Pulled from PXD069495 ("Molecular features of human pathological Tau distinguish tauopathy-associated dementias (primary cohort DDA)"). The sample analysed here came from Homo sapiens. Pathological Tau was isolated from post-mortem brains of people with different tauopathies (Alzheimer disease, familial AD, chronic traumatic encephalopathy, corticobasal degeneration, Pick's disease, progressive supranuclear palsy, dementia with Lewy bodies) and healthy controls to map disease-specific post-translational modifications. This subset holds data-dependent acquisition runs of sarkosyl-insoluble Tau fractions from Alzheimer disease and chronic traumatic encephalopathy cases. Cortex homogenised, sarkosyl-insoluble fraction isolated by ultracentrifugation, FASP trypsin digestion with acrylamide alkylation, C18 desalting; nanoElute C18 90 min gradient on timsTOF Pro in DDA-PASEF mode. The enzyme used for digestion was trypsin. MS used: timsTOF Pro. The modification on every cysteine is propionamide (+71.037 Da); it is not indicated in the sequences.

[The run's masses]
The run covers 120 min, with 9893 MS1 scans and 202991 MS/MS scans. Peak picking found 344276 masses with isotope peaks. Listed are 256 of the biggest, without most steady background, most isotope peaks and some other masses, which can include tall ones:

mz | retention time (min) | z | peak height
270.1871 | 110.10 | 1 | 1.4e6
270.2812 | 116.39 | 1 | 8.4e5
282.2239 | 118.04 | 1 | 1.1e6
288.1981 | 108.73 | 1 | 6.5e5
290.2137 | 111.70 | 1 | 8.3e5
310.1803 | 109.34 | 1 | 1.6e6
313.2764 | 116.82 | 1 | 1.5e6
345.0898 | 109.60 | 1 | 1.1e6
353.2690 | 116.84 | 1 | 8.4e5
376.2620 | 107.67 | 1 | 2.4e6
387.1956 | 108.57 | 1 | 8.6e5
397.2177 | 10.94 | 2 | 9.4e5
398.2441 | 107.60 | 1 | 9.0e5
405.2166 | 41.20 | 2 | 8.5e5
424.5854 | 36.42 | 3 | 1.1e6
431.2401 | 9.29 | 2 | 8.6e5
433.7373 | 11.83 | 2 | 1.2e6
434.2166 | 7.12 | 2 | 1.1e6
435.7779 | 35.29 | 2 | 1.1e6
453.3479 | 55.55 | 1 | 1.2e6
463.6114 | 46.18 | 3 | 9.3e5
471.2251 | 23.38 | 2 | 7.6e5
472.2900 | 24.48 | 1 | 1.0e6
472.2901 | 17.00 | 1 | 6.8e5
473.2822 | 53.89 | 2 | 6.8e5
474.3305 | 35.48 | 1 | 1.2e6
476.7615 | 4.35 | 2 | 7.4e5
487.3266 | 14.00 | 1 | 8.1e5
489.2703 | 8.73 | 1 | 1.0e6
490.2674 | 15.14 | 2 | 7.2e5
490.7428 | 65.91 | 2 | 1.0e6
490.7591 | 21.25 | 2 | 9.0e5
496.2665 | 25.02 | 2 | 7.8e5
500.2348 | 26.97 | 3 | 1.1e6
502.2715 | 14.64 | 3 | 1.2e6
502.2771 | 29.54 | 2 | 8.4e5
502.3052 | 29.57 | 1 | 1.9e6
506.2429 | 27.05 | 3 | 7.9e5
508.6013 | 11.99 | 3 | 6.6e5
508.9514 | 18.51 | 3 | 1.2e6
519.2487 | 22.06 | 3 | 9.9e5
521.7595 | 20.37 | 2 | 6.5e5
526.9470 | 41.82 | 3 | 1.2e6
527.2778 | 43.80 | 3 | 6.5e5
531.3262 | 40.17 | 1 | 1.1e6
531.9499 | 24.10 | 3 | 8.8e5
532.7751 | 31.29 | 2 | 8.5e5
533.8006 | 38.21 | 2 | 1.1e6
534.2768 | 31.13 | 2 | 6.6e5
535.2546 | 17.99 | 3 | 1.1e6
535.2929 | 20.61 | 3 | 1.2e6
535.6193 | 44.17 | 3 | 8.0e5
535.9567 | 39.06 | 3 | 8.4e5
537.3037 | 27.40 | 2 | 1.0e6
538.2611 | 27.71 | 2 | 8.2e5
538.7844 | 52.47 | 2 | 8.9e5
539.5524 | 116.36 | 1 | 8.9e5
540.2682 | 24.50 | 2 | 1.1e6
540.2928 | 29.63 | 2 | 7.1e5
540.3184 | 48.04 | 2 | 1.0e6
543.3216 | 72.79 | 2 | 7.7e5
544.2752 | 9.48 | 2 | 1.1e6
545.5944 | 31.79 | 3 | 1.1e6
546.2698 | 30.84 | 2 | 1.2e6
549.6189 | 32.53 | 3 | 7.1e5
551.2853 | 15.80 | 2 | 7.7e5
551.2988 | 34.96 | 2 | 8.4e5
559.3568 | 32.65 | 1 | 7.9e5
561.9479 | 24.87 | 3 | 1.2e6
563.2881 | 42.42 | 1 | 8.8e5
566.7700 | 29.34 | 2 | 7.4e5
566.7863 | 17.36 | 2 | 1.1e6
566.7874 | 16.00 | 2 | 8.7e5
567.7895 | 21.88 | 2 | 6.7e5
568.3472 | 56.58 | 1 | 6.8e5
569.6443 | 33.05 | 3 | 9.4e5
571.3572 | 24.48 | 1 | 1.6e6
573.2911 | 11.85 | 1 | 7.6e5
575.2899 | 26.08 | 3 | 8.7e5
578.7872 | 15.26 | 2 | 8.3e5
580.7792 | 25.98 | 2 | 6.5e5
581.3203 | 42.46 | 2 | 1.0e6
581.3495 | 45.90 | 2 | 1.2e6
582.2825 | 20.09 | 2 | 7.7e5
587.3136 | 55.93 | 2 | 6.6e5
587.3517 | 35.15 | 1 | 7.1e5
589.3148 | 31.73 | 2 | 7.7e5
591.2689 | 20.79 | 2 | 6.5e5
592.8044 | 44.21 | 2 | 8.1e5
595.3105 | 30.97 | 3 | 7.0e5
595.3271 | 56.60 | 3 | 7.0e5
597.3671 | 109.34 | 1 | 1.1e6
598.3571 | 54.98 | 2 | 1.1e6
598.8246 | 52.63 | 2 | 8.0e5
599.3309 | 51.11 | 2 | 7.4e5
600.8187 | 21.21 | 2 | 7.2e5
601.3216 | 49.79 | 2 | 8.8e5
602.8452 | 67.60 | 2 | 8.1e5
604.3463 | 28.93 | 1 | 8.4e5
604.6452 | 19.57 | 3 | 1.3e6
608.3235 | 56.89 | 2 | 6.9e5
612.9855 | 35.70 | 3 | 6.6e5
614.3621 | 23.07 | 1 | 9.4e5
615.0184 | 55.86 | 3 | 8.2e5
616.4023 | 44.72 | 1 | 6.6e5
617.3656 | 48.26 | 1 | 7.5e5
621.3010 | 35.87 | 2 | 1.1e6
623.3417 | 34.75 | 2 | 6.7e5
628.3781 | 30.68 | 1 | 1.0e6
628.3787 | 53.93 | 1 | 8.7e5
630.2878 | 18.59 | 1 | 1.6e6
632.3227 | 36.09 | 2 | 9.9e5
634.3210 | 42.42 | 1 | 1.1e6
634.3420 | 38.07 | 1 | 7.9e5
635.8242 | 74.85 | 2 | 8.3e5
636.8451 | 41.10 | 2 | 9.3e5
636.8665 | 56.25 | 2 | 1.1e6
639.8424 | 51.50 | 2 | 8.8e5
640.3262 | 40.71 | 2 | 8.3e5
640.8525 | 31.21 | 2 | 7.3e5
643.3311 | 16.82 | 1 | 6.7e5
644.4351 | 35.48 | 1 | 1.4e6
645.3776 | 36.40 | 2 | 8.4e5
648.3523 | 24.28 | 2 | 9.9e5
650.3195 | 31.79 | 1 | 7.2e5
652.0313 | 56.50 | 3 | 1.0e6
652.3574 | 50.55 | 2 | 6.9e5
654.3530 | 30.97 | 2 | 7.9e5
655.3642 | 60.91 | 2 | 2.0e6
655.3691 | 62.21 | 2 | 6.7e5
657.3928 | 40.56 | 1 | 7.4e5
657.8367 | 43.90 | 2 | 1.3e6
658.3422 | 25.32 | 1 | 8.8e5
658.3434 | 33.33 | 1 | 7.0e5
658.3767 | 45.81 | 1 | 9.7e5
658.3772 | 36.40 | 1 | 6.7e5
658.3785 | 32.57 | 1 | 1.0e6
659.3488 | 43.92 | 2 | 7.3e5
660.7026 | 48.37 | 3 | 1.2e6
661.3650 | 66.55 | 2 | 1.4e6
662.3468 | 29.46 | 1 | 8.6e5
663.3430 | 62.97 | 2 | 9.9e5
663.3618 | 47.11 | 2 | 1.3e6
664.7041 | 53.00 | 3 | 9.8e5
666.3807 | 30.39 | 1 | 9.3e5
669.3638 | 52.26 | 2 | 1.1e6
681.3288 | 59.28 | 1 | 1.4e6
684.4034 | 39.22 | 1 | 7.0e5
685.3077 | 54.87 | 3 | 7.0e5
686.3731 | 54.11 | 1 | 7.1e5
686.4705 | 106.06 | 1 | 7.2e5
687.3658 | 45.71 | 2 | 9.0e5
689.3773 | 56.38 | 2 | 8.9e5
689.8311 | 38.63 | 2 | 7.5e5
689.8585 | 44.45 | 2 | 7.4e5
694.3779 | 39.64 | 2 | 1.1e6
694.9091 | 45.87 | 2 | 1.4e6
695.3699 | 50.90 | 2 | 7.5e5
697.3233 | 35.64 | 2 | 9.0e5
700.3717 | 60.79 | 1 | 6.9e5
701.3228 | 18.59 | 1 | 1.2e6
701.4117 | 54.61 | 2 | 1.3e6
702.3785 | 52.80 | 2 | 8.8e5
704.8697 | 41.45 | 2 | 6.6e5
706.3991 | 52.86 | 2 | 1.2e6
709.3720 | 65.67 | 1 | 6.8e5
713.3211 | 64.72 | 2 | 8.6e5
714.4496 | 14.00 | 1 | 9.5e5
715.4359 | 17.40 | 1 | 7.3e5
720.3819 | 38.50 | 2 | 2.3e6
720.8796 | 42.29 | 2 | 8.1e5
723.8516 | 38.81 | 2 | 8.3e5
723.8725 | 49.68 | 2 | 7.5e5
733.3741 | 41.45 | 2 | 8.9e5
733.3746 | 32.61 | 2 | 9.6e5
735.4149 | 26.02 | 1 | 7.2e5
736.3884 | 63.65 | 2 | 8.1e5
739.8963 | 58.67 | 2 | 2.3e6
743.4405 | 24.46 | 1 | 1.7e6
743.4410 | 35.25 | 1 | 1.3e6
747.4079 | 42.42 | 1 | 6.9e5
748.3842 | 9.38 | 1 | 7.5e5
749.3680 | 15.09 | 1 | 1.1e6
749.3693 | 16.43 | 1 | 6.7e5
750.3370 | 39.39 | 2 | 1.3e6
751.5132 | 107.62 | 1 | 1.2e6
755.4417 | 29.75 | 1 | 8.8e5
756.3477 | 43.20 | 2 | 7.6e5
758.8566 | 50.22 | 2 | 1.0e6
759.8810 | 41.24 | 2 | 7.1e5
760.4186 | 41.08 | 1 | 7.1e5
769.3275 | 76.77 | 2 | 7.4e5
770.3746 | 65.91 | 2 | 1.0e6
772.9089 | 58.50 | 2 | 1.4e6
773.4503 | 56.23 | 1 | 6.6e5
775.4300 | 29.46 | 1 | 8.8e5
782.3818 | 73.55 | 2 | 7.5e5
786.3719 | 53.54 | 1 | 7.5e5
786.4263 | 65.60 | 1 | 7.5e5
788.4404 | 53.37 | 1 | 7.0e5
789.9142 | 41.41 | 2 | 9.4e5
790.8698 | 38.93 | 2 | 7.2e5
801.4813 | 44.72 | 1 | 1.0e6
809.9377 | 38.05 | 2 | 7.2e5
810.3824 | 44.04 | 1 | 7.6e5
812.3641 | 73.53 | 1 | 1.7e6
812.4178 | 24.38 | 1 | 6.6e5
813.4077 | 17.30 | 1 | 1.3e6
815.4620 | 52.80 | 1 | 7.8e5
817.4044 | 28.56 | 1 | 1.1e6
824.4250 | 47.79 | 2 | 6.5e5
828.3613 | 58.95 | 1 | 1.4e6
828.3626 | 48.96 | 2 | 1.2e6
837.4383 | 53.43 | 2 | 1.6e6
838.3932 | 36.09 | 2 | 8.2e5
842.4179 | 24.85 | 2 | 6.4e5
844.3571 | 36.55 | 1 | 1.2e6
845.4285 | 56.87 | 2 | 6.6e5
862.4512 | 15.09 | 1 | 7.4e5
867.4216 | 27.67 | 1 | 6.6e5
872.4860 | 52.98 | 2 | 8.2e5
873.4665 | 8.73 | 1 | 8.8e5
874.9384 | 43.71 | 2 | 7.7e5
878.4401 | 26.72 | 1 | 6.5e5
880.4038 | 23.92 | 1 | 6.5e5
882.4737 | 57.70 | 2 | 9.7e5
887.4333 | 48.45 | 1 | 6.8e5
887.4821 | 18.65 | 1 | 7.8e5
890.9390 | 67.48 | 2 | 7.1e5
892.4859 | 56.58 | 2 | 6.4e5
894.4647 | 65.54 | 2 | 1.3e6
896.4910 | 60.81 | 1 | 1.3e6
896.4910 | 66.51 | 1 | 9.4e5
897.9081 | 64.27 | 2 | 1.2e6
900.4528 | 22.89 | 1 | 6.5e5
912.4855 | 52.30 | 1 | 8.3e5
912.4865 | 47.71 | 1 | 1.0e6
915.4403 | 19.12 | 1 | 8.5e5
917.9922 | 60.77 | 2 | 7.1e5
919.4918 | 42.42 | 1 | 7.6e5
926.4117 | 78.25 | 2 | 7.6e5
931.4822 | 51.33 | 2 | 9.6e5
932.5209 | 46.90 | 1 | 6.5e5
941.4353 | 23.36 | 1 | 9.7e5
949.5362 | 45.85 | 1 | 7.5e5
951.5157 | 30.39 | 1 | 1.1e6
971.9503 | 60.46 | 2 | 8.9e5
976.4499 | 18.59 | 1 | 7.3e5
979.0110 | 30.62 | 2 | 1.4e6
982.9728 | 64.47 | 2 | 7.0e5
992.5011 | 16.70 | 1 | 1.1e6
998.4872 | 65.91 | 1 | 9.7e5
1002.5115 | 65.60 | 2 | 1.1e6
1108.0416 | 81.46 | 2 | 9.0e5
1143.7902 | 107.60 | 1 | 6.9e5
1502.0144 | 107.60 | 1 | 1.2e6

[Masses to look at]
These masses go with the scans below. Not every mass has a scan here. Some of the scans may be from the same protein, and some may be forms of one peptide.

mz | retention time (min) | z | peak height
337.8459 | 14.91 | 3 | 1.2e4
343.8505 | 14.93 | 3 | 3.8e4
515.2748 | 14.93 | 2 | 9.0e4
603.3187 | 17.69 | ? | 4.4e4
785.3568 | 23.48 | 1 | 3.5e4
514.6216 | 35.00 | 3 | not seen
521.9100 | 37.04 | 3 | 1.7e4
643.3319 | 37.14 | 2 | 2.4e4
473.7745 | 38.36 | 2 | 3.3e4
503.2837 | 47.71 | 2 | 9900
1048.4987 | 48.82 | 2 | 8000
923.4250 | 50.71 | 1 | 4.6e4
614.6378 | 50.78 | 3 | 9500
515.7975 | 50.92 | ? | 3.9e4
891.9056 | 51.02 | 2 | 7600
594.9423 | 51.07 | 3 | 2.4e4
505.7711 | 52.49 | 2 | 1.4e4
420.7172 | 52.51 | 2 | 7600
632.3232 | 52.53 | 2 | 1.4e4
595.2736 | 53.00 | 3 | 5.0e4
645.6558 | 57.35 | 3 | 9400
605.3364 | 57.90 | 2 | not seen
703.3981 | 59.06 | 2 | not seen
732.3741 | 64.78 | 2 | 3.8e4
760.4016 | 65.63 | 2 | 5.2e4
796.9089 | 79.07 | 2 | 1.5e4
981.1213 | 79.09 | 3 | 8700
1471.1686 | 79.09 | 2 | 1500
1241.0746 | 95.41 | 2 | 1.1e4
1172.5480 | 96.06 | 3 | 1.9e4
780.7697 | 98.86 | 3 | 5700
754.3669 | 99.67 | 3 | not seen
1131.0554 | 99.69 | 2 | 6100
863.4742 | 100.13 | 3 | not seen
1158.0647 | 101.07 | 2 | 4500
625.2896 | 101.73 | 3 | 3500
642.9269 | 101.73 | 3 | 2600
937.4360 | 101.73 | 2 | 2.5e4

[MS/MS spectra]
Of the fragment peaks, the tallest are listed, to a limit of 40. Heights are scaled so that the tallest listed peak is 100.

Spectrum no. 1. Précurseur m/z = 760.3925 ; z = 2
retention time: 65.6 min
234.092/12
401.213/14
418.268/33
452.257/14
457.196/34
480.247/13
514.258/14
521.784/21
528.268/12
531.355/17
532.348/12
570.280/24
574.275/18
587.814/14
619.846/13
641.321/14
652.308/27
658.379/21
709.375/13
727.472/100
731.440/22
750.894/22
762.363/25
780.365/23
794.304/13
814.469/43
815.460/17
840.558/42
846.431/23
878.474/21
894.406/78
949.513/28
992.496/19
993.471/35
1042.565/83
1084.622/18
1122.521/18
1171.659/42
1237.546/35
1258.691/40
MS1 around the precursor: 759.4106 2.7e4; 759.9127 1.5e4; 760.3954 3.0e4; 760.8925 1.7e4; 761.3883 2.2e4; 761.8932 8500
Fragment assignments: 418.27 (y4), 531.36 (y5), 727.47 (y7), 840.56 (y8), 1084.62 (y10), 1171.66 (y11), 1258.69 (y12), 234.09 (a2)
Call: SCSSDELPVLGLTK
Confidence: high, 99%
Source protein: Galectin-3-binding protein (LGALS3BP, Q08380)

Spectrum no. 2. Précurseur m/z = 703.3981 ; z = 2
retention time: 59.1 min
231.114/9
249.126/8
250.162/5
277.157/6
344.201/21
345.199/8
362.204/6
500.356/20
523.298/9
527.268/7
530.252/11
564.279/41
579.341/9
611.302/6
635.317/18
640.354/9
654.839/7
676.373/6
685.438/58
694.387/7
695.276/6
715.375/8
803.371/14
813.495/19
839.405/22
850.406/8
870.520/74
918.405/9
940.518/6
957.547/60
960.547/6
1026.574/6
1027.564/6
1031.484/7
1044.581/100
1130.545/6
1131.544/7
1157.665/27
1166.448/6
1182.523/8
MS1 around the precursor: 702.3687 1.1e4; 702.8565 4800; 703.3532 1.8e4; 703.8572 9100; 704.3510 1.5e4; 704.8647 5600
Fragment assignments: 500.36 (y4), 685.44 (y6), 813.50 (y7), 870.52 (y8), 957.55 (y9), 1044.58 (y10), 1157.67 (y11), 579.34 (y11 2+), 249.13 (b2), 362.20 (b3), 940.52 (y9-NH3), 1026.57 (y10-H2O), 1027.56 (y10-NH3), 231.11 (b2-H2O), 344.20 (b3-H2O), 694.39 (p-H2O 2+)
Call: FTLSSGQGQVLLR
Confidence: high, 99%
Source protein: Extended synaptotagmin-1 (ESYT1, Q9BSJ8)

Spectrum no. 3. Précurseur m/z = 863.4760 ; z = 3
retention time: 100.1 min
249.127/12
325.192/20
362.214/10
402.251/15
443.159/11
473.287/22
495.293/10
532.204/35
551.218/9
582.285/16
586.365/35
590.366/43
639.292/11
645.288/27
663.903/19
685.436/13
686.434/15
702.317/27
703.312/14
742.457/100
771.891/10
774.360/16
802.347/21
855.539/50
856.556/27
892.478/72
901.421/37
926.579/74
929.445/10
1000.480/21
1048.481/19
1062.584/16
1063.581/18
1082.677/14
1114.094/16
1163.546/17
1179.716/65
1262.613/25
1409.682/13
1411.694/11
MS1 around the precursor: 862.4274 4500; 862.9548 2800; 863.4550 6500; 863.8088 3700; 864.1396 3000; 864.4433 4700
Fragment assignments: 402.25 (y4), 473.29 (y5), 586.37 (y6), 685.44 (y7), 742.46 (y8), 855.54 (y9), 926.58 (y10), 1082.68 (y12), 1179.72 (y13), 590.37 (y13 2+), 663.90 (y14 2+), 1114.09 (y23 2+), 249.13 (b2), 362.21 (b3), 929.45 (b9), 1000.48 (b10), 1163.55 (b11), 1262.61 (b12), 1409.68 (b13), 495.29 (int(PGVALG))
Call: TFIPGQGNNAYVFPGVALGVIAGGIR
Confidence: high, 99%
Source protein: NADP-dependent malic enzyme, mitochondrial (ME3, Q16798)

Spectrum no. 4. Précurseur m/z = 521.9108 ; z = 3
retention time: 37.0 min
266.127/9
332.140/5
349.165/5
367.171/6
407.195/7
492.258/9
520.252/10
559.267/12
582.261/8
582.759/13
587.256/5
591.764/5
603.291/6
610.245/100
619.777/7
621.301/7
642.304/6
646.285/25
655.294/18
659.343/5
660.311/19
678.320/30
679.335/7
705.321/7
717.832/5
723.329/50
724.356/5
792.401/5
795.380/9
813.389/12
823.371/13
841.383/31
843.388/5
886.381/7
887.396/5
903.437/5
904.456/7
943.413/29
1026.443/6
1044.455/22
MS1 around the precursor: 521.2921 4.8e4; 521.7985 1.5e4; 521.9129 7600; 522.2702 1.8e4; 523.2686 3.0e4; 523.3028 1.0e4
Fragment assignments: 349.17 (y2), 610.25 (y4), 723.33 (y5), 886.38 (y6), 943.41 (y7), 1026.44 (y8), 582.26 (y9 2+), 717.83 (y12 2+), 621.30 (b6), 678.32 (b7), 841.38 (b8), 332.14 (y2-NH3), 705.32 (y5-H2O), 520.25 (b5-H2O), 603.29 (b6-H2O), 660.31 (b7-H2O), 823.37 (b8-H2O), 813.39 (a8)
Call: ELSAHT[Dehydrated]GYLSCCR
Confidence: low, 60%
Competing matches: ELS[Dehydrated]AHTGYLSCCR [very low, 20%]
Source protein: Guanine nucleotide-binding protein G(I)/G(S)/G(T) subunit beta-3 (GNB3, P16520), if the peptide is right

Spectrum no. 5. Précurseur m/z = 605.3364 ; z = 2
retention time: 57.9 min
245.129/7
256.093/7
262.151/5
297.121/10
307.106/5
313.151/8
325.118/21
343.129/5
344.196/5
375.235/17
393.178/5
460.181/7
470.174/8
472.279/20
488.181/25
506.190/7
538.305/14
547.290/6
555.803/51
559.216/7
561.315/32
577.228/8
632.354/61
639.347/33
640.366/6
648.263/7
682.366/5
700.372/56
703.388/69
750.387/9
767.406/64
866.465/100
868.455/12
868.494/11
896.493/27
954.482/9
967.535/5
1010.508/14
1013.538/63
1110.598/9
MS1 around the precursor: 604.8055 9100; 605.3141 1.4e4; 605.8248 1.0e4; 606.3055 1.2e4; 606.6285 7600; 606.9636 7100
Fragment assignments: 375.24 (y3), 538.31 (y4), 639.35 (y5), 767.41 (y6), 866.47 (y7), 1013.54 (y8), 1110.60 (y9), 555.80 (y9 2+), 344.20 (b3), 750.39 (y6-NH3), 547.29 (y9-NH3 2+), 245.13 (int(PF)), 393.18 (int(QTY))
Call: VPFVQTYSLR
Confidence: high, 99%
Source protein: Isoform 3 of Myomegalin (PDE4DIP, Q5VU43-3) (or a close relative)

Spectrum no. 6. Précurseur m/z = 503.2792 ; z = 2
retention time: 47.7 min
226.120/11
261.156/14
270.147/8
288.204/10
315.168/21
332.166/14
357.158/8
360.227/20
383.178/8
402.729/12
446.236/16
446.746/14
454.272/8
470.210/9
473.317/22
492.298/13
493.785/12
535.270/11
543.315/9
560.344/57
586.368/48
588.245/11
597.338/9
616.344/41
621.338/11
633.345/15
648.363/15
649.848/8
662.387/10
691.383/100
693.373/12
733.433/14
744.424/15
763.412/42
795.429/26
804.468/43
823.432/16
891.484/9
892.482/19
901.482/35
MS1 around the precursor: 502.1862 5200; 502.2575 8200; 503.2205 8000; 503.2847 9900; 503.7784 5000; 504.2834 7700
Fragment assignments: 261.16 (y2), 360.23 (y3), 473.32 (y4), 560.34 (y5), 691.38 (y6), 804.47 (y7), 315.17 (b3), 543.32 (y5-NH3), 332.17 (int(SLM))
Call: NSLMSLVNK
Confidence: high, 99%
Source protein: 26S proteasome non-ATPase regulatory subunit 12 (PSMD12, O00232)

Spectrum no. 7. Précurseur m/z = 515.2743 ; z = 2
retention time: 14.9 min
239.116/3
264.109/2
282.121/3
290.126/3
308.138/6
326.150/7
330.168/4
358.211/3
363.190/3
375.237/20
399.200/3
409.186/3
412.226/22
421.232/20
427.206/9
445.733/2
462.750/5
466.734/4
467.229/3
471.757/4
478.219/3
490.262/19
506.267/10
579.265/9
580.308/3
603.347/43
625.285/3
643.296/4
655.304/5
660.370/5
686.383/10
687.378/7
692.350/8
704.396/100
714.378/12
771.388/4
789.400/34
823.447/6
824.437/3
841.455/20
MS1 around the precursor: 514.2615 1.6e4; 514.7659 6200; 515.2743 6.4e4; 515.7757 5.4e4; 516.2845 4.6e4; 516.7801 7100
Fragment assignments: 375.24 (y3), 490.26 (y4), 603.35 (y5), 704.40 (y6), 841.46 (y7), 421.23 (y7 2+), 471.76 (y8 2+), 326.15 (b3), 655.30 (b6), 358.21 (y3-NH3), 686.38 (y6-H2O), 687.38 (y6-NH3), 823.45 (y7-H2O), 824.44 (y7-NH3), 412.23 (y7-H2O 2+), 462.75 (y8-H2O 2+), 308.14 (b3-H2O), 409.19 (b4-H2O), 506.27 (p-H2O 2+), 239.12 (int(TH)), 330.17 (int(TLD)), 467.23 (int(HTLD))
Call: STHTLDLSR
Confidence: high, 99%
Source protein: Galectin-3-binding protein (LGALS3BP, Q08380)

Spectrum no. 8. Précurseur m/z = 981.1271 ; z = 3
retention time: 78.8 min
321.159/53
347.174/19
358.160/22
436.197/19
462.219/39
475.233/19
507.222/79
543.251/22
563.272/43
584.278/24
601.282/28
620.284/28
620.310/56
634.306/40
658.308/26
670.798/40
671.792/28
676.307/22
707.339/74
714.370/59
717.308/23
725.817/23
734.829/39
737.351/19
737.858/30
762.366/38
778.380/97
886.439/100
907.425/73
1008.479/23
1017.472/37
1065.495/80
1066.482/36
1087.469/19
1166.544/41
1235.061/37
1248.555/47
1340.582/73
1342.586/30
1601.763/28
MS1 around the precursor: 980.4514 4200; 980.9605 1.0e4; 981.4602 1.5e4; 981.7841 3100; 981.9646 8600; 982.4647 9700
Fragment assignments: 321.16 (y2), 507.22 (y4), 620.31 (y5), 707.34 (y6), 778.38 (y7), 907.43 (y8), 1008.48 (y9), 1065.50 (y10), 1166.54 (y11), 1340.58 (y12), 670.80 (y12 2+), 734.83 (y13 2+), 347.17 (b4), 475.23 (b5), 676.31 (b8), 886.44 (b10), 1017.47 (b11), 1601.76 (b16), 725.82 (y13-H2O 2+), 601.28 (b7-H2O), 358.16 (int(LDE))
Call: AAFGQGSGPIMLDEVQCTGTEASLADCK
Confidence: high, 99%
Source protein: Galectin-3-binding protein (LGALS3BP, Q08380)
Probably mixed in: TQLEELEDELQATEDAK, 2+, precursor 981.46. Ions: 462.22 (y4), 563.27 (y5), 634.31 (y6), 714.37 (b6), 762.37 (y7)

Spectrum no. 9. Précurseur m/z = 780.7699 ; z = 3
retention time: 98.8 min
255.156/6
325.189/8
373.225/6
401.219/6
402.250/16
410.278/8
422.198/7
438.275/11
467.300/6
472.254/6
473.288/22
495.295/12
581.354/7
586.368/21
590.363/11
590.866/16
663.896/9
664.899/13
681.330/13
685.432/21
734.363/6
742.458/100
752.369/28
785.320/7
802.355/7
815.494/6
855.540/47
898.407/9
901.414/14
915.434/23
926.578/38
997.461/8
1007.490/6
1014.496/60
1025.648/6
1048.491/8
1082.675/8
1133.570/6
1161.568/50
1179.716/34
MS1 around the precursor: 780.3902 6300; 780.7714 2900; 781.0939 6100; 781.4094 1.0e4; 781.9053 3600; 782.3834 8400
Relative to scan 3, this peptide measures about 248.12 Da lighter. Recurring here: that scan's y7, y8, y9, y10, y12, y13, y13 2+ and y14 2+. Shifted by that mass: that scan's b9 to 681.33 (b7 here), b10 to 752.37 (b8 here), b11 to 915.43 (b9 here), b12 to 1014.50 (b10 here), b13 to 1161.57 (b11 here).
Fragment assignments: 402.25 (y4), 473.29 (y5), 586.37 (y6), 685.43 (y7), 742.46 (y8), 855.54 (y9), 926.58 (y10), 1025.65 (y11), 1082.68 (y12), 1179.72 (y13), 590.36 (y13 2+), 663.90 (y14 2+), 681.33 (b7), 752.37 (b8), 915.43 (b9), 1014.50 (b10), 1161.57 (b11), 734.36 (b8-H2O), 898.41 (b9-NH3), 997.46 (b10-NH3), 1133.57 (a11), 325.19 (int(PGVA)), 401.22 (int(VFPG)), 495.30 (int(PGVALG))
Call: IPGQGNNAYVFPGVALGVIAGGIR
Confidence: high, 99%
Source protein: NADP-dependent malic enzyme, mitochondrial (ME3, Q16798)

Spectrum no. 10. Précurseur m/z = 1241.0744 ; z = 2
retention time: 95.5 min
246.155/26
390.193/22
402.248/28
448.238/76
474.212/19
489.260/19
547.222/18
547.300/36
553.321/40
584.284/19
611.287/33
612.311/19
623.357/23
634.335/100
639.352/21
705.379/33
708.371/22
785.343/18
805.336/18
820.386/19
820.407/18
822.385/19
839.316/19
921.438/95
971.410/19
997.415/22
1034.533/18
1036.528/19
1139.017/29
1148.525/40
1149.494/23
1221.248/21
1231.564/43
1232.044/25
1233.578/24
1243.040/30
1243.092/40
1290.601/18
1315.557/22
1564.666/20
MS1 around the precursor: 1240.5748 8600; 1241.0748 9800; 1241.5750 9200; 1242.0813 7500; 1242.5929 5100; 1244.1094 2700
Fragment assignments: 448.24 (y3), 547.30 (y4), 634.34 (y5), 705.38 (y6), 820.41 (y7), 921.44 (y8), 1034.53 (y9), 1148.53 (y19 2+), 611.29 (b6-H2O), 785.34 (b7-H2O), 1315.56 (b11-NH3), 1232.04 (p-H2O 2+)
Call: GQWGTVCDN[Deamidated]LWDLTDASVVCR
Confidence: low, 50%
Competing matches: GQWGTVCDNLWDLTDASVVCR isolated at M+1 [very low, 35%]
Source protein: Galectin-3-binding protein (LGALS3BP, Q08380)

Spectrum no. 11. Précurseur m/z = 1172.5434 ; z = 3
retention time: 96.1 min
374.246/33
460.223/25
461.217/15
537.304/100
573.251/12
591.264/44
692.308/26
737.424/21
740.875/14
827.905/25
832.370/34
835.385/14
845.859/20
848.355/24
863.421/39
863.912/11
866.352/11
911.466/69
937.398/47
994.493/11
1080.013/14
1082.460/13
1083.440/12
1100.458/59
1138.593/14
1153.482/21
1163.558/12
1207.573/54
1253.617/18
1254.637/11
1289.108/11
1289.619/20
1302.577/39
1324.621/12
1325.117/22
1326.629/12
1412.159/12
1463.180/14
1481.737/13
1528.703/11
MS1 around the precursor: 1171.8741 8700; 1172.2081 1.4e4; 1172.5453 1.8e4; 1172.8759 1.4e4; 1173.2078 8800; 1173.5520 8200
Fragment assignments: 374.25 (y3), 537.30 (y4), 737.42 (y6), 911.47 (y7), 1463.18 (y26 2+), 1528.70 (y27 2+), 460.22 (b4), 591.26 (b5), 692.31 (b6), 866.35 (b7), 937.40 (b8), 1100.46 (b9), 573.25 (b5-H2O), 848.36 (b7-H2O), 1082.46 (b9-H2O), 1153.48 (b10-H2O)
Call: SSWVMTCAYAPSGNFVACGGLDNMCSIYNLK
Confidence: fairly high, 90%
Source protein: Guanine nucleotide-binding protein G(I)/G(S)/G(T) subunit beta-3 (GNB3, P16520)

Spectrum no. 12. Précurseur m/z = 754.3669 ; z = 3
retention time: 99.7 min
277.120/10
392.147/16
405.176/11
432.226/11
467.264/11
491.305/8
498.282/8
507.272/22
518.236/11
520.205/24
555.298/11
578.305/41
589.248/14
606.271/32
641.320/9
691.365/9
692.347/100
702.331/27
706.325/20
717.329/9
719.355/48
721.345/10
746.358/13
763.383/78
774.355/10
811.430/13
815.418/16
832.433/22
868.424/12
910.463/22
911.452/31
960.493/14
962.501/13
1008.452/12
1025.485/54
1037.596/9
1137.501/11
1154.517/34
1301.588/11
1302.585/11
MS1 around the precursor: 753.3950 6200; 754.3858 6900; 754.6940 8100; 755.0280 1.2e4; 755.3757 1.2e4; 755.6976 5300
Fragment assignments: 507.27 (y4), 578.31 (y5), 692.35 (y6), 763.38 (y7), 910.46 (y8), 1025.49 (y9), 1154.52 (y10), 1301.59 (y11), 432.23 (b4), 606.27 (b5), 719.36 (b6), 832.43 (b7), 960.49 (b8), 746.36 (y7-NH3), 1008.45 (y9-NH3), 1137.50 (y10-NH3), 706.33 (y12-H2O 2+), 589.25 (b5-NH3), 702.33 (b6-NH3), 815.42 (b7-NH3), 691.37 (a6), 277.12 (int(FE)), 392.15 (int(FED)), 405.18 (int(QFE)), 520.21 (int(QFED)), 1302.59 (y11 iso1)
Call: FGINCLIQFEDFANANAFR
Confidence: high, 99%
Source protein: NADP-dependent malic enzyme, mitochondrial (ME3, Q16798)

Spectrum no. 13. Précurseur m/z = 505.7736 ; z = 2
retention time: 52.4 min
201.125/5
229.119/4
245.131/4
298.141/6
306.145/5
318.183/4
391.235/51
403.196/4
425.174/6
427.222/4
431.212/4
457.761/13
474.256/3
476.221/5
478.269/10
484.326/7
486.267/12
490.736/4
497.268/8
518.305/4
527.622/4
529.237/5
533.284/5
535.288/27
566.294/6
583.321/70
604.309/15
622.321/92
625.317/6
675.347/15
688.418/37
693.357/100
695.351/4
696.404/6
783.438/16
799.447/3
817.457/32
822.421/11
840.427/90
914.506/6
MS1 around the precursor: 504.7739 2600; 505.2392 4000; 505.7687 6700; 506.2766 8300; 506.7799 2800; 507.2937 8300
Fragment assignments: 391.24 (y3), 478.27 (y4), 535.29 (y5), 622.32 (y6), 693.36 (y7), 840.43 (y8), 318.18 (b3), 604.31 (y6-H2O), 675.35 (y7-H2O), 822.42 (y8-H2O), 245.13 (int(PF)), 306.15 (int(FAS))
Call: GIFASGSPFK
Confidence: high, 99%
Source protein: NADP-dependent malic enzyme, mitochondrial (ME3, Q16798)
Probably mixed in: DLSLPPVDR, 2+, precursor 506.28. Ions: 229.12 (b2), 486.27 (y4), 583.32 (y5), 696.40 (y6), 783.44 (y7)

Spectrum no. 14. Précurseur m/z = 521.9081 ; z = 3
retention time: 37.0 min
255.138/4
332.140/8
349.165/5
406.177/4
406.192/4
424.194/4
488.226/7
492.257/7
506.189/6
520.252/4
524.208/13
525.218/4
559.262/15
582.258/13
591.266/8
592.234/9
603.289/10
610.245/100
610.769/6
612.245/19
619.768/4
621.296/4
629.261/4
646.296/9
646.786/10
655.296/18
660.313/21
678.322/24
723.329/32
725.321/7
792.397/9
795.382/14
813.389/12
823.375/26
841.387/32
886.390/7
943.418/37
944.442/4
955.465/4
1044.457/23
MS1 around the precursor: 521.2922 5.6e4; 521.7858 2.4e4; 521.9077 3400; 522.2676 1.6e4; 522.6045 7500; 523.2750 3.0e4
Fragment assignments: 349.17 (y2), 610.25 (y4), 723.33 (y5), 886.39 (y6), 943.42 (y7), 1044.46 (y8), 591.27 (y9 2+), 520.25 (b5), 621.30 (b6), 678.32 (b7), 841.39 (b8), 332.14 (y2-NH3), 506.19 (y3-NH3), 592.23 (y4-H2O), 582.26 (y9-H2O 2+), 603.29 (b6-H2O), 660.31 (b7-H2O), 823.38 (b8-H2O), 492.26 (a5), 813.39 (a8)
Call: ELS[Dehydrated]AHTGYLSCCR
Confidence: low, 45%
Competing matches: E[Dehydrated]LSAHTGYLSCCR [very low, 30%]; ELSAHT[Dehydrated]GYLSCCR [very low, 5%]
Source protein: Guanine nucleotide-binding protein G(I)/G(S)/G(T) subunit beta-3 (GNB3, P16520)

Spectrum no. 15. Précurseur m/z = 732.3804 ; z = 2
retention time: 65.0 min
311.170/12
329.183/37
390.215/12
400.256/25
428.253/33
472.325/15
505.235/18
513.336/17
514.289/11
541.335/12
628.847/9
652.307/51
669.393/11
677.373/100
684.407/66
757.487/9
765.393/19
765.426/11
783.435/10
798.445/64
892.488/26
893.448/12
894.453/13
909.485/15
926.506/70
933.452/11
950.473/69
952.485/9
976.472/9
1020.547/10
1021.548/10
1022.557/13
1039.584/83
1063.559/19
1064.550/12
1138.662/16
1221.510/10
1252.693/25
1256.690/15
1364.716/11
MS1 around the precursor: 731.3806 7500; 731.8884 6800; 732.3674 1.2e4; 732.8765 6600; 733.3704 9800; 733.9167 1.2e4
Fragment assignments: 390.22 (y3), 505.24 (y4), 652.31 (y5), 765.39 (y6), 893.45 (y7), 950.47 (y8), 1063.56 (y9), 514.29 (b5), 933.45 (y8-NH3), 894.45 (y7 iso1)
Call: LSEALGQIFDSQR
Confidence: high, 99%
Source protein: Galectin-3-binding protein (LGALS3BP, Q08380)

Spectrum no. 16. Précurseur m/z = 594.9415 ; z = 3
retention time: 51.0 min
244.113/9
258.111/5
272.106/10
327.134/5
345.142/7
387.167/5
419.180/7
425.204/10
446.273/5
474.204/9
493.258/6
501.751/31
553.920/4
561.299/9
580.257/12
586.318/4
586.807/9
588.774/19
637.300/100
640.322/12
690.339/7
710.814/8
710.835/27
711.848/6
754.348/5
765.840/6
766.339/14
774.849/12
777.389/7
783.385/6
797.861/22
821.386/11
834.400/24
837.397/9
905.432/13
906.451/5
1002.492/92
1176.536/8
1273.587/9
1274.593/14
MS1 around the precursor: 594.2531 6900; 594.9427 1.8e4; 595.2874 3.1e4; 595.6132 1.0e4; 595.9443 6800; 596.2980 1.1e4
Fragment assignments: 493.26 (y4), 640.32 (y5), 777.39 (y6), 834.40 (y7), 905.43 (y8), 1002.49 (y9), 501.75 (y9 2+), 1176.54 (y10), 588.77 (y10 2+), 1273.59 (y11), 637.30 (y11 2+), 710.84 (y12 2+), 754.35 (y13 2+), 797.86 (y14 2+), 580.26 (y10-NH3 2+), 258.11 (b3-H2O), 345.14 (b4-H2O), 244.11 (int(PC-CO)), 272.11 (int(PC))
Call: STSSFPCPAGHFNGFR
Confidence: high, 99%
Source protein: Galectin-3-binding protein (LGALS3BP, Q08380)

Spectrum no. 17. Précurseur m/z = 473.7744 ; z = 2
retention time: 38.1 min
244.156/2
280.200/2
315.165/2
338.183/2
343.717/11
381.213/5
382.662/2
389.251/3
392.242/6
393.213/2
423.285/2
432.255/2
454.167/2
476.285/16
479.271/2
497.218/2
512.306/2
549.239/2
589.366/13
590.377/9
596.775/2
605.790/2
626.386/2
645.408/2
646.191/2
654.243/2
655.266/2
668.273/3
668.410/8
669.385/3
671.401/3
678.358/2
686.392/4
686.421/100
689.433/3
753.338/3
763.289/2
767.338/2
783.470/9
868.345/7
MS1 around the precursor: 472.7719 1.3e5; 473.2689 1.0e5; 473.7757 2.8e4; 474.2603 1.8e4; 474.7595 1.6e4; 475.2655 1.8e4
Fragment assignments: 389.25 (y3), 476.29 (y4), 589.37 (y5), 686.42 (y6), 343.72 (y6 2+), 783.47 (y7), 392.24 (y7 2+), 668.41 (y6-H2O), 669.39 (y6-NH3), 512.31 (int(PLSTI))
Call: YPPLSTIR
Confidence: high, 99%
Source protein: NADP-dependent malic enzyme, mitochondrial (ME3, Q16798)

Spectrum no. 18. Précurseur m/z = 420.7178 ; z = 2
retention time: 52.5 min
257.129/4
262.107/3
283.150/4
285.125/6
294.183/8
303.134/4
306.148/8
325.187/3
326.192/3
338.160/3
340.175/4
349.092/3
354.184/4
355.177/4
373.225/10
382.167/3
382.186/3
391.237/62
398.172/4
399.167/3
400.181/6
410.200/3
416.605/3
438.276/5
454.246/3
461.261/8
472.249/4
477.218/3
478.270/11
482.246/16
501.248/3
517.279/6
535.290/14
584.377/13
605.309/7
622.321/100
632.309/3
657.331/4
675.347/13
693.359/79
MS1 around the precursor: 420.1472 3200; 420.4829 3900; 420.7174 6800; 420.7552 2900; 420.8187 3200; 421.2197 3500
Against scan 13, the neutral mass is about 170.11 Da lighter. The two peak together, so the shorter may have broken off the longer in the ion source. Recurring here: scan 13's y3, y4, y5, y6 and y7.
Fragment assignments: 294.18 (y2), 391.24 (y3), 478.27 (y4), 535.29 (y5), 622.32 (y6), 693.36 (y7), 306.15 (b3), 373.23 (y3-H2O), 517.28 (y5-H2O), 675.35 (y7-H2O), 303.13 (int(ASGS))
Call: FASGSPFK
Confidence: high, 99%
Source protein: NADP-dependent malic enzyme, mitochondrial (ME3, Q16798)

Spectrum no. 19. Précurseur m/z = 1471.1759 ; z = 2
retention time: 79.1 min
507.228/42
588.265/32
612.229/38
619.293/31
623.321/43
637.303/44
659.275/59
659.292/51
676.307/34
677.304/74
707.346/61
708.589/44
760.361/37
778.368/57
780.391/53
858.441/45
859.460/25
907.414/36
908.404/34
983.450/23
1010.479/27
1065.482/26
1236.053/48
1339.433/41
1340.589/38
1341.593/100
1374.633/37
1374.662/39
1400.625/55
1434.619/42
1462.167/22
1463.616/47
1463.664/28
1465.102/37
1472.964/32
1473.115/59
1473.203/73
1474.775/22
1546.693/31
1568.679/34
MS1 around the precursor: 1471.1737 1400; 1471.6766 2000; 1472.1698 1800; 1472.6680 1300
Same neutral mass as scan 8, at another charge and at about the same time. Shared peaks include scan 8's b8, y4, y6, y7, y8, y10 and y12.
Fragment assignments: 507.23 (y4), 707.35 (y6), 778.37 (y7), 907.41 (y8), 1065.48 (y10), 1340.59 (y12), 619.29 (b7), 676.31 (b8), 1374.63 (b14), 760.36 (y7-H2O), 659.28 (b8-NH3), 1462.17 (p-H2O 2+)
Call: AAFGQGSGPIMLDEVQCTGTEASLADCK
Confidence: fairly high, 90%
Source protein: Galectin-3-binding protein (LGALS3BP, Q08380)

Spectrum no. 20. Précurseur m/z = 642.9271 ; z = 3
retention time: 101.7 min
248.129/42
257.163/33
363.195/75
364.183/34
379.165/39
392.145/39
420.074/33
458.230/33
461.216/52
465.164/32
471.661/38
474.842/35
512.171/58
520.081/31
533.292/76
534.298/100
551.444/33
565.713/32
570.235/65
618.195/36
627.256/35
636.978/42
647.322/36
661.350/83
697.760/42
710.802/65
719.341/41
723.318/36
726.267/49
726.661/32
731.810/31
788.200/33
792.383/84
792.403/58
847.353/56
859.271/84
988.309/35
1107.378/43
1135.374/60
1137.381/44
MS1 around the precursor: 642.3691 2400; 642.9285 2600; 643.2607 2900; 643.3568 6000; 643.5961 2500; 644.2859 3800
Fragment assignments: 533.29 (y5), 661.35 (y6), 792.38 (y7), 731.81 (y12 2+), 465.16 (b4), 859.27 (b7), 988.31 (b8), 1135.37 (b9), 1107.38 (a9)
Call: AYDDLLDEFMQAVTDK + an iron(III) ion in place of three protons (+52.911 Da) (site open)
Confidence: low, 40%
Source protein: NADP-dependent malic enzyme, mitochondrial (ME3, Q16798), if the peptide is right

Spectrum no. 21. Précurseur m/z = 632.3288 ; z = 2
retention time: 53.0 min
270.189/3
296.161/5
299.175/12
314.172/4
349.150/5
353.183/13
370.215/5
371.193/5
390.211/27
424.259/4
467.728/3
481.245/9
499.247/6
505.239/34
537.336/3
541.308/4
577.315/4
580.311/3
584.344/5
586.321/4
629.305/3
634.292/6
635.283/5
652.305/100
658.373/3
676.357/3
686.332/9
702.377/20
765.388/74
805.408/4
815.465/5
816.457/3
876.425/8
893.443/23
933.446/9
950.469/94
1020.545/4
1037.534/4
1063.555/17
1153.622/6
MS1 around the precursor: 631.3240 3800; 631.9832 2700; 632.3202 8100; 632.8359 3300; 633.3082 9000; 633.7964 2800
Against scan 15, this peptide measures about 200.10 Da lighter. Shared peaks include scan 15's y3, y4, y5, y6, y7, y8 and y9.
Fragment assignments: 390.21 (y3), 505.24 (y4), 652.31 (y5), 765.39 (y6), 893.44 (y7), 950.47 (y8), 1063.56 (y9), 314.17 (b3), 371.19 (b4), 499.25 (b5), 634.29 (y5-H2O), 635.28 (y5-NH3), 876.43 (y7-NH3), 933.45 (y8-NH3), 296.16 (b3-H2O), 353.18 (b4-H2O), 481.25 (b5-H2O)
Call: EALGQIFDSQR
Confidence: high, 99%
Source protein: Galectin-3-binding protein (LGALS3BP, Q08380)

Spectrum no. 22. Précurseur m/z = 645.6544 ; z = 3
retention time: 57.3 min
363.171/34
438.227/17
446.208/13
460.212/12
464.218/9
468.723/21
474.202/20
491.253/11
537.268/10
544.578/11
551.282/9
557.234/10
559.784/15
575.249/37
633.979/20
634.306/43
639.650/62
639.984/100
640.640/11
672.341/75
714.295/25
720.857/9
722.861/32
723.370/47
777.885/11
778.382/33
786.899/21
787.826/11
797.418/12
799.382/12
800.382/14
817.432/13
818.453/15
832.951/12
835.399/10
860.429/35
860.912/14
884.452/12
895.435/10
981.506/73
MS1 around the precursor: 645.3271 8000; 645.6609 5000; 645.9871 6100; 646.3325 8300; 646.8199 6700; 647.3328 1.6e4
Fragment assignments: 537.27 (y4), 797.42 (y6), 884.45 (y7), 981.51 (y8), 491.25 (y8 2+), 559.78 (y9 2+), 672.34 (y11 2+), 722.86 (y12 2+), 786.90 (y13 2+), 860.43 (y14 2+), 363.17 (b3), 777.89 (y13-H2O 2+), 778.38 (y13-NH3 2+), 895.44 (y15-NH3 2+), 474.20 (b4-NH3), 575.25 (b5-NH3), 799.38 (b7-H2O), 468.72 (b8-H2O 2+), 634.31 (b11-H2O 2+), 639.65 (p-H2O 3+), 639.98 (p-NH3 3+), 464.22 (int(SFQT))
Call: QSFQTPQHPSFLFQDK
Confidence: high, 99%
Source protein: Galectin-3-binding protein (LGALS3BP, Q08380)

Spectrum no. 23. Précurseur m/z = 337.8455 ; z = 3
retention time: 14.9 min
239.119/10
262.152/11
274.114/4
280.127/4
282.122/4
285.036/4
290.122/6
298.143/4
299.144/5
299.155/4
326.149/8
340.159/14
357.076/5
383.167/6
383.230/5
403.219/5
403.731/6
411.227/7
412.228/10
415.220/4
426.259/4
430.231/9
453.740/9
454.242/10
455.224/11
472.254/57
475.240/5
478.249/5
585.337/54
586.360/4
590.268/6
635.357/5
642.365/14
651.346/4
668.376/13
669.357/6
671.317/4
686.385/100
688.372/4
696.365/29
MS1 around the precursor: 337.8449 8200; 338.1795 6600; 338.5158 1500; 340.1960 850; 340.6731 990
Against scan 7, this peptide measures about 18.02 Da lighter. Shared peaks include that scan's b3. Shifted by that mass, divided by the ion's charge: that scan's y4 to 472.25, y5 to 585.34, y6 to 686.39, y7 2+ to 412.23.
Fragment assignments: 262.15 (y2), 472.25 (y4), 585.34 (y5), 686.39 (y6), 412.23 (y7 2+), 326.15 (b3), 454.24 (y4-H2O), 455.22 (y4-NH3), 668.38 (y6-H2O), 669.36 (y6-NH3), 403.22 (y7-H2O 2+), 453.74 (y8-H2O 2+), 298.14 (int(D[Dehydrated]LS)), 411.23 (int(LD[Dehydrated]LS))
Call: STHTLD[Dehydrated]LSR
Confidence: fairly high, 85%
Source protein: Galectin-3-binding protein (LGALS3BP, Q08380)

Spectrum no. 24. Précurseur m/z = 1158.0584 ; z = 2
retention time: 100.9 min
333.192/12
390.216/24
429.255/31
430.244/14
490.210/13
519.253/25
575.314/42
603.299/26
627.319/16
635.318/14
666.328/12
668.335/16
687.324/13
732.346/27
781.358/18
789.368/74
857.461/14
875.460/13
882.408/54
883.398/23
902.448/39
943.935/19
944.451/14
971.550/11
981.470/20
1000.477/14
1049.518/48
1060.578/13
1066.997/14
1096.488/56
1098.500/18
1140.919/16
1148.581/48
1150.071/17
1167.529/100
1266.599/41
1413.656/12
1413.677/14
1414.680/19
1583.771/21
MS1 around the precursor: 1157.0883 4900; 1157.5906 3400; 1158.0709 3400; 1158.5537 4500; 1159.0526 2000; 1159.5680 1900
Fragment assignments: 333.19 (y2), 390.22 (y3), 519.25 (y4), 666.33 (y5), 781.36 (y6), 882.41 (y7), 981.47 (y8), 1096.49 (y9), 1167.53 (y10), 1266.60 (y11), 1413.68 (y12), 1583.77 (y14), 943.94 (y16 2+), 1000.48 (y17 2+), 429.26 (b4), 603.30 (b5), 732.35 (b6), 789.37 (b7), 902.45 (b8), 1049.52 (b9), 1148.58 (b10), 1414.68 (y12 iso1)
Call: ALMLCEGLFVADVTDFEGWK
Confidence: high, 99%
Source protein: Galectin-3-binding protein (LGALS3BP, Q08380)

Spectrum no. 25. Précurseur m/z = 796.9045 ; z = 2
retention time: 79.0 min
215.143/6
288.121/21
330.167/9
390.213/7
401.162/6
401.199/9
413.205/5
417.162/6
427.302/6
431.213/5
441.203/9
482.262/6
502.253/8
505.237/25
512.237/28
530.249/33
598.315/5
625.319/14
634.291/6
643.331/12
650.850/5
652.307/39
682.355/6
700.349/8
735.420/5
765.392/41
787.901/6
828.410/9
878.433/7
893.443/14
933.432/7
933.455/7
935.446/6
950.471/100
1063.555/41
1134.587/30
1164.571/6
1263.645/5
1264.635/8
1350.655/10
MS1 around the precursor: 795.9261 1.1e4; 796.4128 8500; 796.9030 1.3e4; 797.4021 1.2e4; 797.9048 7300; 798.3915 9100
Compared with scan 15, this peptide measures about 129.05 Da heavier. The peaks in common include scan 15's y3, y4, y5, y6, y7, y8 and y9. Moved by the same mass: that scan's b5 to 643.33 (b6 here).
Fragment assignments: 390.21 (y3), 505.24 (y4), 652.31 (y5), 765.39 (y6), 893.44 (y7), 950.47 (y8), 1063.56 (y9), 1134.59 (y10), 1263.65 (y11), 1350.66 (y12), 330.17 (b3), 530.25 (b5), 643.33 (b6), 700.35 (b7), 828.41 (b8), 634.29 (y5-H2O), 933.43 (y8-NH3), 441.20 (b4-H2O), 512.24 (b5-H2O), 625.32 (b6-H2O), 215.14 (a2), 502.25 (a5), 787.90 (p-H2O 2+), 288.12 (int(SEA))
Call: ELSEALGQIFDSQR
Confidence: high, 99%
Source protein: Galectin-3-binding protein (LGALS3BP, Q08380)

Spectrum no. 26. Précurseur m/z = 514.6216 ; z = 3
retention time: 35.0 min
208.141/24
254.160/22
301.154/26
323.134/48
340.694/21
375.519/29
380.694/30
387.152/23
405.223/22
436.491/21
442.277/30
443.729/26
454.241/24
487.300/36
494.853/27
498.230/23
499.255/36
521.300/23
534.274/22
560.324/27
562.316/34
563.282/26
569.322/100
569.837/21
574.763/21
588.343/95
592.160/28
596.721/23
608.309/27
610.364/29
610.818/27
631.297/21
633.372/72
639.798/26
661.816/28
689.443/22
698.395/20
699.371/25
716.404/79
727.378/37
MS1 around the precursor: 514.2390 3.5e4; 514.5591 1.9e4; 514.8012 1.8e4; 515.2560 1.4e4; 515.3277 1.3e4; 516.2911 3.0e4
Fragment assignments: 487.30 (y4), 588.34 (y5), 716.40 (y6), 569.32 (y10 2+), 633.37 (y11 2+), 727.38 (b6), 698.40 (y6-H2O), 699.37 (y6-NH3), 560.32 (y10-H2O 2+)
Call: FEKPPQVQTQALR
Confidence: high, 99%
Source protein: Isoform 3 of Myomegalin (PDE4DIP, Q5VU43-3) (or a close relative)

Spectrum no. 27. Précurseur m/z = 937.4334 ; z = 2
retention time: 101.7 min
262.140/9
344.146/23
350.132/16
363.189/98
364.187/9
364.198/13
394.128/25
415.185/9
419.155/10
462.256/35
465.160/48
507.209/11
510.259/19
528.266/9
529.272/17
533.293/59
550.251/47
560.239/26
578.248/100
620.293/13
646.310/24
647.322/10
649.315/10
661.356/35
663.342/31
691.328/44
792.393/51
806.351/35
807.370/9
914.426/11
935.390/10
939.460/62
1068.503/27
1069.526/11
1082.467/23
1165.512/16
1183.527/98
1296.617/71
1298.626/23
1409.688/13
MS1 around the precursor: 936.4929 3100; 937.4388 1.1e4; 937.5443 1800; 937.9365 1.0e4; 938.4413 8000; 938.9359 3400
Fragment assignments: 262.14 (y2), 363.19 (y3), 462.26 (y4), 533.29 (y5), 661.36 (y6), 792.39 (y7), 939.46 (y8), 1068.50 (y9), 1183.53 (y10), 1296.62 (y11), 1409.69 (y12), 350.13 (b3), 465.16 (b4), 578.25 (b5), 691.33 (b6), 806.35 (b7), 935.39 (b8), 1082.47 (b9), 1165.51 (y10-H2O), 560.24 (b5-H2O), 550.25 (a5), 344.15 (int(DDL)), 507.21 (int(YDDL))
Call: AYDDLLDEFMQAVTDK
Confidence: high, 99%
Source protein: NADP-dependent malic enzyme, mitochondrial (ME3, Q16798)

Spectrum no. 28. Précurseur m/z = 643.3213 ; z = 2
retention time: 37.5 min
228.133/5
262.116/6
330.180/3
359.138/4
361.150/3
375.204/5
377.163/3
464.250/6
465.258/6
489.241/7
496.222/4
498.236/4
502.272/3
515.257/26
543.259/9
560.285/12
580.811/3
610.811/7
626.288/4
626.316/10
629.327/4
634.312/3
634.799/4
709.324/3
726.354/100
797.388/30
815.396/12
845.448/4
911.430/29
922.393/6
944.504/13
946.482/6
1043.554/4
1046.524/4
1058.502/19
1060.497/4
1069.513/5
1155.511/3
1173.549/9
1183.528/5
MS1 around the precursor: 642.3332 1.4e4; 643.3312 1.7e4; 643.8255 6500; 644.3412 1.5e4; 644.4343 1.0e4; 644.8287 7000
Fragment assignments: 515.26 (y4), 726.35 (y6), 797.39 (y7), 911.43 (y8), 1058.50 (y9), 228.13 (b2), 375.20 (b3), 489.24 (b4), 560.29 (b5), 498.24 (y4-NH3), 709.32 (y6-NH3), 1155.51 (y10-NH3), 543.26 (b5-NH3), 634.31 (p-H2O 2+), 634.80 (p-NH3 2+), 262.12 (int(NF))
Call: INFNAPNPQDR
Confidence: high, 99%
Source protein: IQ motif and SEC7 domain-containing protein 1 (IQSEC1, Q6DN90)

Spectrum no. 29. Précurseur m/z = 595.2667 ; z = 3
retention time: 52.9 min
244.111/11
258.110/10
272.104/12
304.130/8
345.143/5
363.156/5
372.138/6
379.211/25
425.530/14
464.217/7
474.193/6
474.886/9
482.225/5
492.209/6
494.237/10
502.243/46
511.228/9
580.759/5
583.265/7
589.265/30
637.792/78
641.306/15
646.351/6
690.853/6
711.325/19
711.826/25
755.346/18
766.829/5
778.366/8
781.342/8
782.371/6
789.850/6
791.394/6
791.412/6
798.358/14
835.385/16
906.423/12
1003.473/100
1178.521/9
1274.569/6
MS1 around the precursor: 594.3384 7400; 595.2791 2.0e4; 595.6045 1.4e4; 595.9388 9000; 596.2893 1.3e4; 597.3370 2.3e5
Relative to scan 16, the neutral mass is about 0.98 Da heavier. Moved by the same mass: that scan's y4 to 494.24, y5 to 641.31, y6 to 778.37, y7 to 835.39, y8 to 906.42.
Fragment assignments: 379.21 (y3), 494.24 (y4), 641.31 (y5), 778.37 (y6), 835.39 (y7), 906.42 (y8), 1003.47 (y9), 502.24 (y9 2+), 589.27 (y10 2+), 1274.57 (y11), 637.79 (y11 2+), 711.33 (y12 2+), 798.36 (y14 2+), 363.16 (b4), 789.85 (y14-NH3 2+), 258.11 (b3-H2O), 345.14 (b4-H2O), 492.21 (b5-H2O), 711.83 (y12 2+ iso1)
Call: STSSFPCPAGHFN[Deamidated]GFR
Confidence: high, 99%
Source protein: Galectin-3-binding protein (LGALS3BP, Q08380)

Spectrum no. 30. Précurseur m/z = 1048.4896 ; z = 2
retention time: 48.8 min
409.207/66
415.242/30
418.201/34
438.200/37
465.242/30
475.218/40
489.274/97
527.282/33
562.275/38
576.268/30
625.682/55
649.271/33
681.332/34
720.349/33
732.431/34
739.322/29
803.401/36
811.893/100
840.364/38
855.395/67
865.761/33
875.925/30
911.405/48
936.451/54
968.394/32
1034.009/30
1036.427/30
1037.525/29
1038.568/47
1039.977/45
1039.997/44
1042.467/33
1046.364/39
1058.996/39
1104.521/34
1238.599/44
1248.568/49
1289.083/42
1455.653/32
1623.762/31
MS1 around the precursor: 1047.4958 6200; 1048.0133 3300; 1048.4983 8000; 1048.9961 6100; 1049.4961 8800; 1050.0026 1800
Fragment assignments: 489.27 (y4), 1238.60 (y11), 811.89 (y15 2+), 855.40 (y16 2+), 1104.52 (b11), 1248.57 (b13), 911.41 (y17-NH3 2+), 840.36 (b9-H2O), 1039.98 (p-NH3 2+)
Call: GSLESPATDVFGSTEEGEKR
Confidence: fairly high, 90%
Source protein: 26S proteasome non-ATPase regulatory subunit 12 (PSMD12, O00232)

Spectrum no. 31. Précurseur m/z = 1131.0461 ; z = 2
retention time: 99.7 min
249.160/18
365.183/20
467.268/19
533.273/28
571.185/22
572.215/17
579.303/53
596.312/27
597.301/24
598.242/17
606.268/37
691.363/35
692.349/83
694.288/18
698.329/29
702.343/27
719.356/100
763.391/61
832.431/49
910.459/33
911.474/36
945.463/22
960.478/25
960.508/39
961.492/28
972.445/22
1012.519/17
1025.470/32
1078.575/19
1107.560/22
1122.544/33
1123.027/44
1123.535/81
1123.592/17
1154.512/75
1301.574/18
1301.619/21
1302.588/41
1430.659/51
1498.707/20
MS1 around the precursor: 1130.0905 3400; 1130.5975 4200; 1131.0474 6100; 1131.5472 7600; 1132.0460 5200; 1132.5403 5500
The same neutral mass as scan 12, in a different charge state and at about the same time. Shared peaks include scan 12's b7, b8, y6, y7, y8, y9, y10 and y11.
Fragment assignments: 692.35 (y6), 763.39 (y7), 910.46 (y8), 1025.47 (y9), 1154.51 (y10), 1301.57 (y11), 972.45 (y16 2+), 606.27 (b5), 719.36 (b6), 832.43 (b7), 960.51 (b8), 1107.56 (b9), 1498.71 (b12), 1122.54 (p-NH3 2+)
Call: FGINCLIQFEDFANANAFR
Confidence: high, 99%
Source protein: NADP-dependent malic enzyme, mitochondrial (ME3, Q16798)

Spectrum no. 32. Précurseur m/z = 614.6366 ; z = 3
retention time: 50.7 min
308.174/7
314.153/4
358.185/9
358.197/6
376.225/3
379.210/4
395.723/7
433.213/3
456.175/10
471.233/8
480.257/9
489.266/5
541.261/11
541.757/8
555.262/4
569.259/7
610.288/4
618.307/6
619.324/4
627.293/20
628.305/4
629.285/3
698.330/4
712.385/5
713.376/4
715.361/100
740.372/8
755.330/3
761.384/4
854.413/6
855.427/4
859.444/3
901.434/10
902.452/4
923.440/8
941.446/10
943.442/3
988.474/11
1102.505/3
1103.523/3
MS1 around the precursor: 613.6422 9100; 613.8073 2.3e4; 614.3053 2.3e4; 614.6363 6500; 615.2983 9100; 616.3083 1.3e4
Fragment assignments: 489.27 (y4), 618.31 (y5), 715.36 (y6), 358.19 (y6 2+), 901.43 (y7), 988.47 (y8), 1102.51 (y9), 308.17 (b3), 379.21 (b4), 480.26 (b5), 627.29 (b6), 314.15 (b6 2+), 740.37 (b7), 854.41 (b8), 941.45 (b9), 471.23 (b9 2+), 698.33 (y6-NH3), 923.44 (b9-H2O), 555.26 (b10-H2O 2+), 712.39 (a7), 433.21 (int(LATM[Oxidation])), 456.18 (int(PEDN)), 569.26 (int(PEDNI))
Call: GHLATM[Oxidation]LNSWPEDNIK
Confidence: high, 99%
Source protein: NADP-dependent malic enzyme, mitochondrial (ME3, Q16798)

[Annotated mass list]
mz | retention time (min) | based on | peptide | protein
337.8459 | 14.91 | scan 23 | STHTLD[Dehydrated]LSR | LGALS3BP
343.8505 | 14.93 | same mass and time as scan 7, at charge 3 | STHTLDLSR | LGALS3BP
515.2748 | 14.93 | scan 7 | STHTLDLSR | LGALS3BP
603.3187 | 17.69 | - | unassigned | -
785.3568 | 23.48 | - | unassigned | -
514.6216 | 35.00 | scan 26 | FEKPPQVQTQALR | PDE4DIP (or a close relative)
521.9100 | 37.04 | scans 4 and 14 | ELSAHT[Dehydrated]GYLSCCR (uncertain) | GNB3, if the peptide is right
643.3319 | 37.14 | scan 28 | INFNAPNPQDR | IQSEC1
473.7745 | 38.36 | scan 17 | YPPLSTIR | ME3
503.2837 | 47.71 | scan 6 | NSLMSLVNK | PSMD12
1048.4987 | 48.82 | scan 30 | GSLESPATDVFGSTEEGEKR | PSMD12
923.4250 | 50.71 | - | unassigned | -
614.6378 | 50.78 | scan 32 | GHLATM[Oxidation]LNSWPEDNIK | ME3
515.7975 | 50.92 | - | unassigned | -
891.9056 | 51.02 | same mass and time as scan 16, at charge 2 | STSSFPCPAGHFNGFR | LGALS3BP
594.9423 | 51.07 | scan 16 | STSSFPCPAGHFNGFR | LGALS3BP
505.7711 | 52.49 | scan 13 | GIFASGSPFK | ME3
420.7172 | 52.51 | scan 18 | FASGSPFK | ME3
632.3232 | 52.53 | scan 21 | EALGQIFDSQR | LGALS3BP
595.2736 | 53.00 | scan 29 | STSSFPCPAGHFN[Deamidated]GFR | LGALS3BP
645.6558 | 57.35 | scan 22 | QSFQTPQHPSFLFQDK | LGALS3BP
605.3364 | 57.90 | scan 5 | VPFVQTYSLR | PDE4DIP (or a close relative)
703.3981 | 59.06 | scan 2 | FTLSSGQGQVLLR | ESYT1
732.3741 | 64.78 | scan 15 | LSEALGQIFDSQR | LGALS3BP
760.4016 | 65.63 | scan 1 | SCSSDELPVLGLTK | LGALS3BP
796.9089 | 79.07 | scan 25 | ELSEALGQIFDSQR | LGALS3BP
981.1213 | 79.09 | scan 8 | AAFGQGSGPIMLDEVQCTGTEASLADCK | LGALS3BP
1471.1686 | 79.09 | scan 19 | AAFGQGSGPIMLDEVQCTGTEASLADCK | LGALS3BP
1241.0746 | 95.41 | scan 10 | GQWGTVCDN[Deamidated]LWDLTDASVVCR (uncertain) | LGALS3BP
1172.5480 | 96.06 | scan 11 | SSWVMTCAYAPSGNFVACGGLDNMCSIYNLK | GNB3
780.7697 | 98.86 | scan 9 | IPGQGNNAYVFPGVALGVIAGGIR | ME3
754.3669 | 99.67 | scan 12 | FGINCLIQFEDFANANAFR | ME3
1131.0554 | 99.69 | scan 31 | FGINCLIQFEDFANANAFR | ME3
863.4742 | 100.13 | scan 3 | TFIPGQGNNAYVFPGVALGVIAGGIR | ME3
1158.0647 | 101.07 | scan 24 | ALMLCEGLFVADVTDFEGWK | LGALS3BP
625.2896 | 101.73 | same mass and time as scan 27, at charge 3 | AYDDLLDEFMQAVTDK | ME3
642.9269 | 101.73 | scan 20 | AYDDLLDEFMQAVTDK + an iron(III) ion in place of three protons (+52.911 Da) (site open) (only a guess) | ME3, if the peptide is right
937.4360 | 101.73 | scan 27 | AYDDLLDEFMQAVTDK | ME3

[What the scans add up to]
- Scans 1, 7, 8, 10, 15, 16, 19, 21, 22, 23, 24, 25 and 29: 10 peptides of Galectin-3-binding protein (LGALS3BP, Q08380). These scans cover residues 43-63, 77-104, 129-151, 459-474, 495-508, 522-541 and 555-570 of its 585 residues.
- Scans 3, 9, 12, 13, 17, 18, 27, 31 and 32: 8 peptides of NADP-dependent malic enzyme, mitochondrial (ME3, Q16798). These scans cover residues 166-181, 255-289, 463-472, 481-506 and 535-542 of its 604 residues. Scan 20 may belong here too.
- Scans 5 and 26: 2 peptides of Isoform 3 of Myomegalin (PDE4DIP, Q5VU43-3). These scans cover residues 49-58 and 60-72 of its 2240 residues. Each could also come from a close relative.
- Scans 6 and 30: 2 peptides of 26S proteasome non-ATPase regulatory subunit 12 (PSMD12, O00232). These scans cover residues 331-350 and 433-441 of its 456 residues.
- Scans 11 and 14: 2 peptides of Guanine nucleotide-binding protein G(I)/G(S)/G(T) subunit beta-3 (GNB3, P16520). These scans cover residues 97-127 and 138-150 of its 340 residues. Scan 4 may belong here too.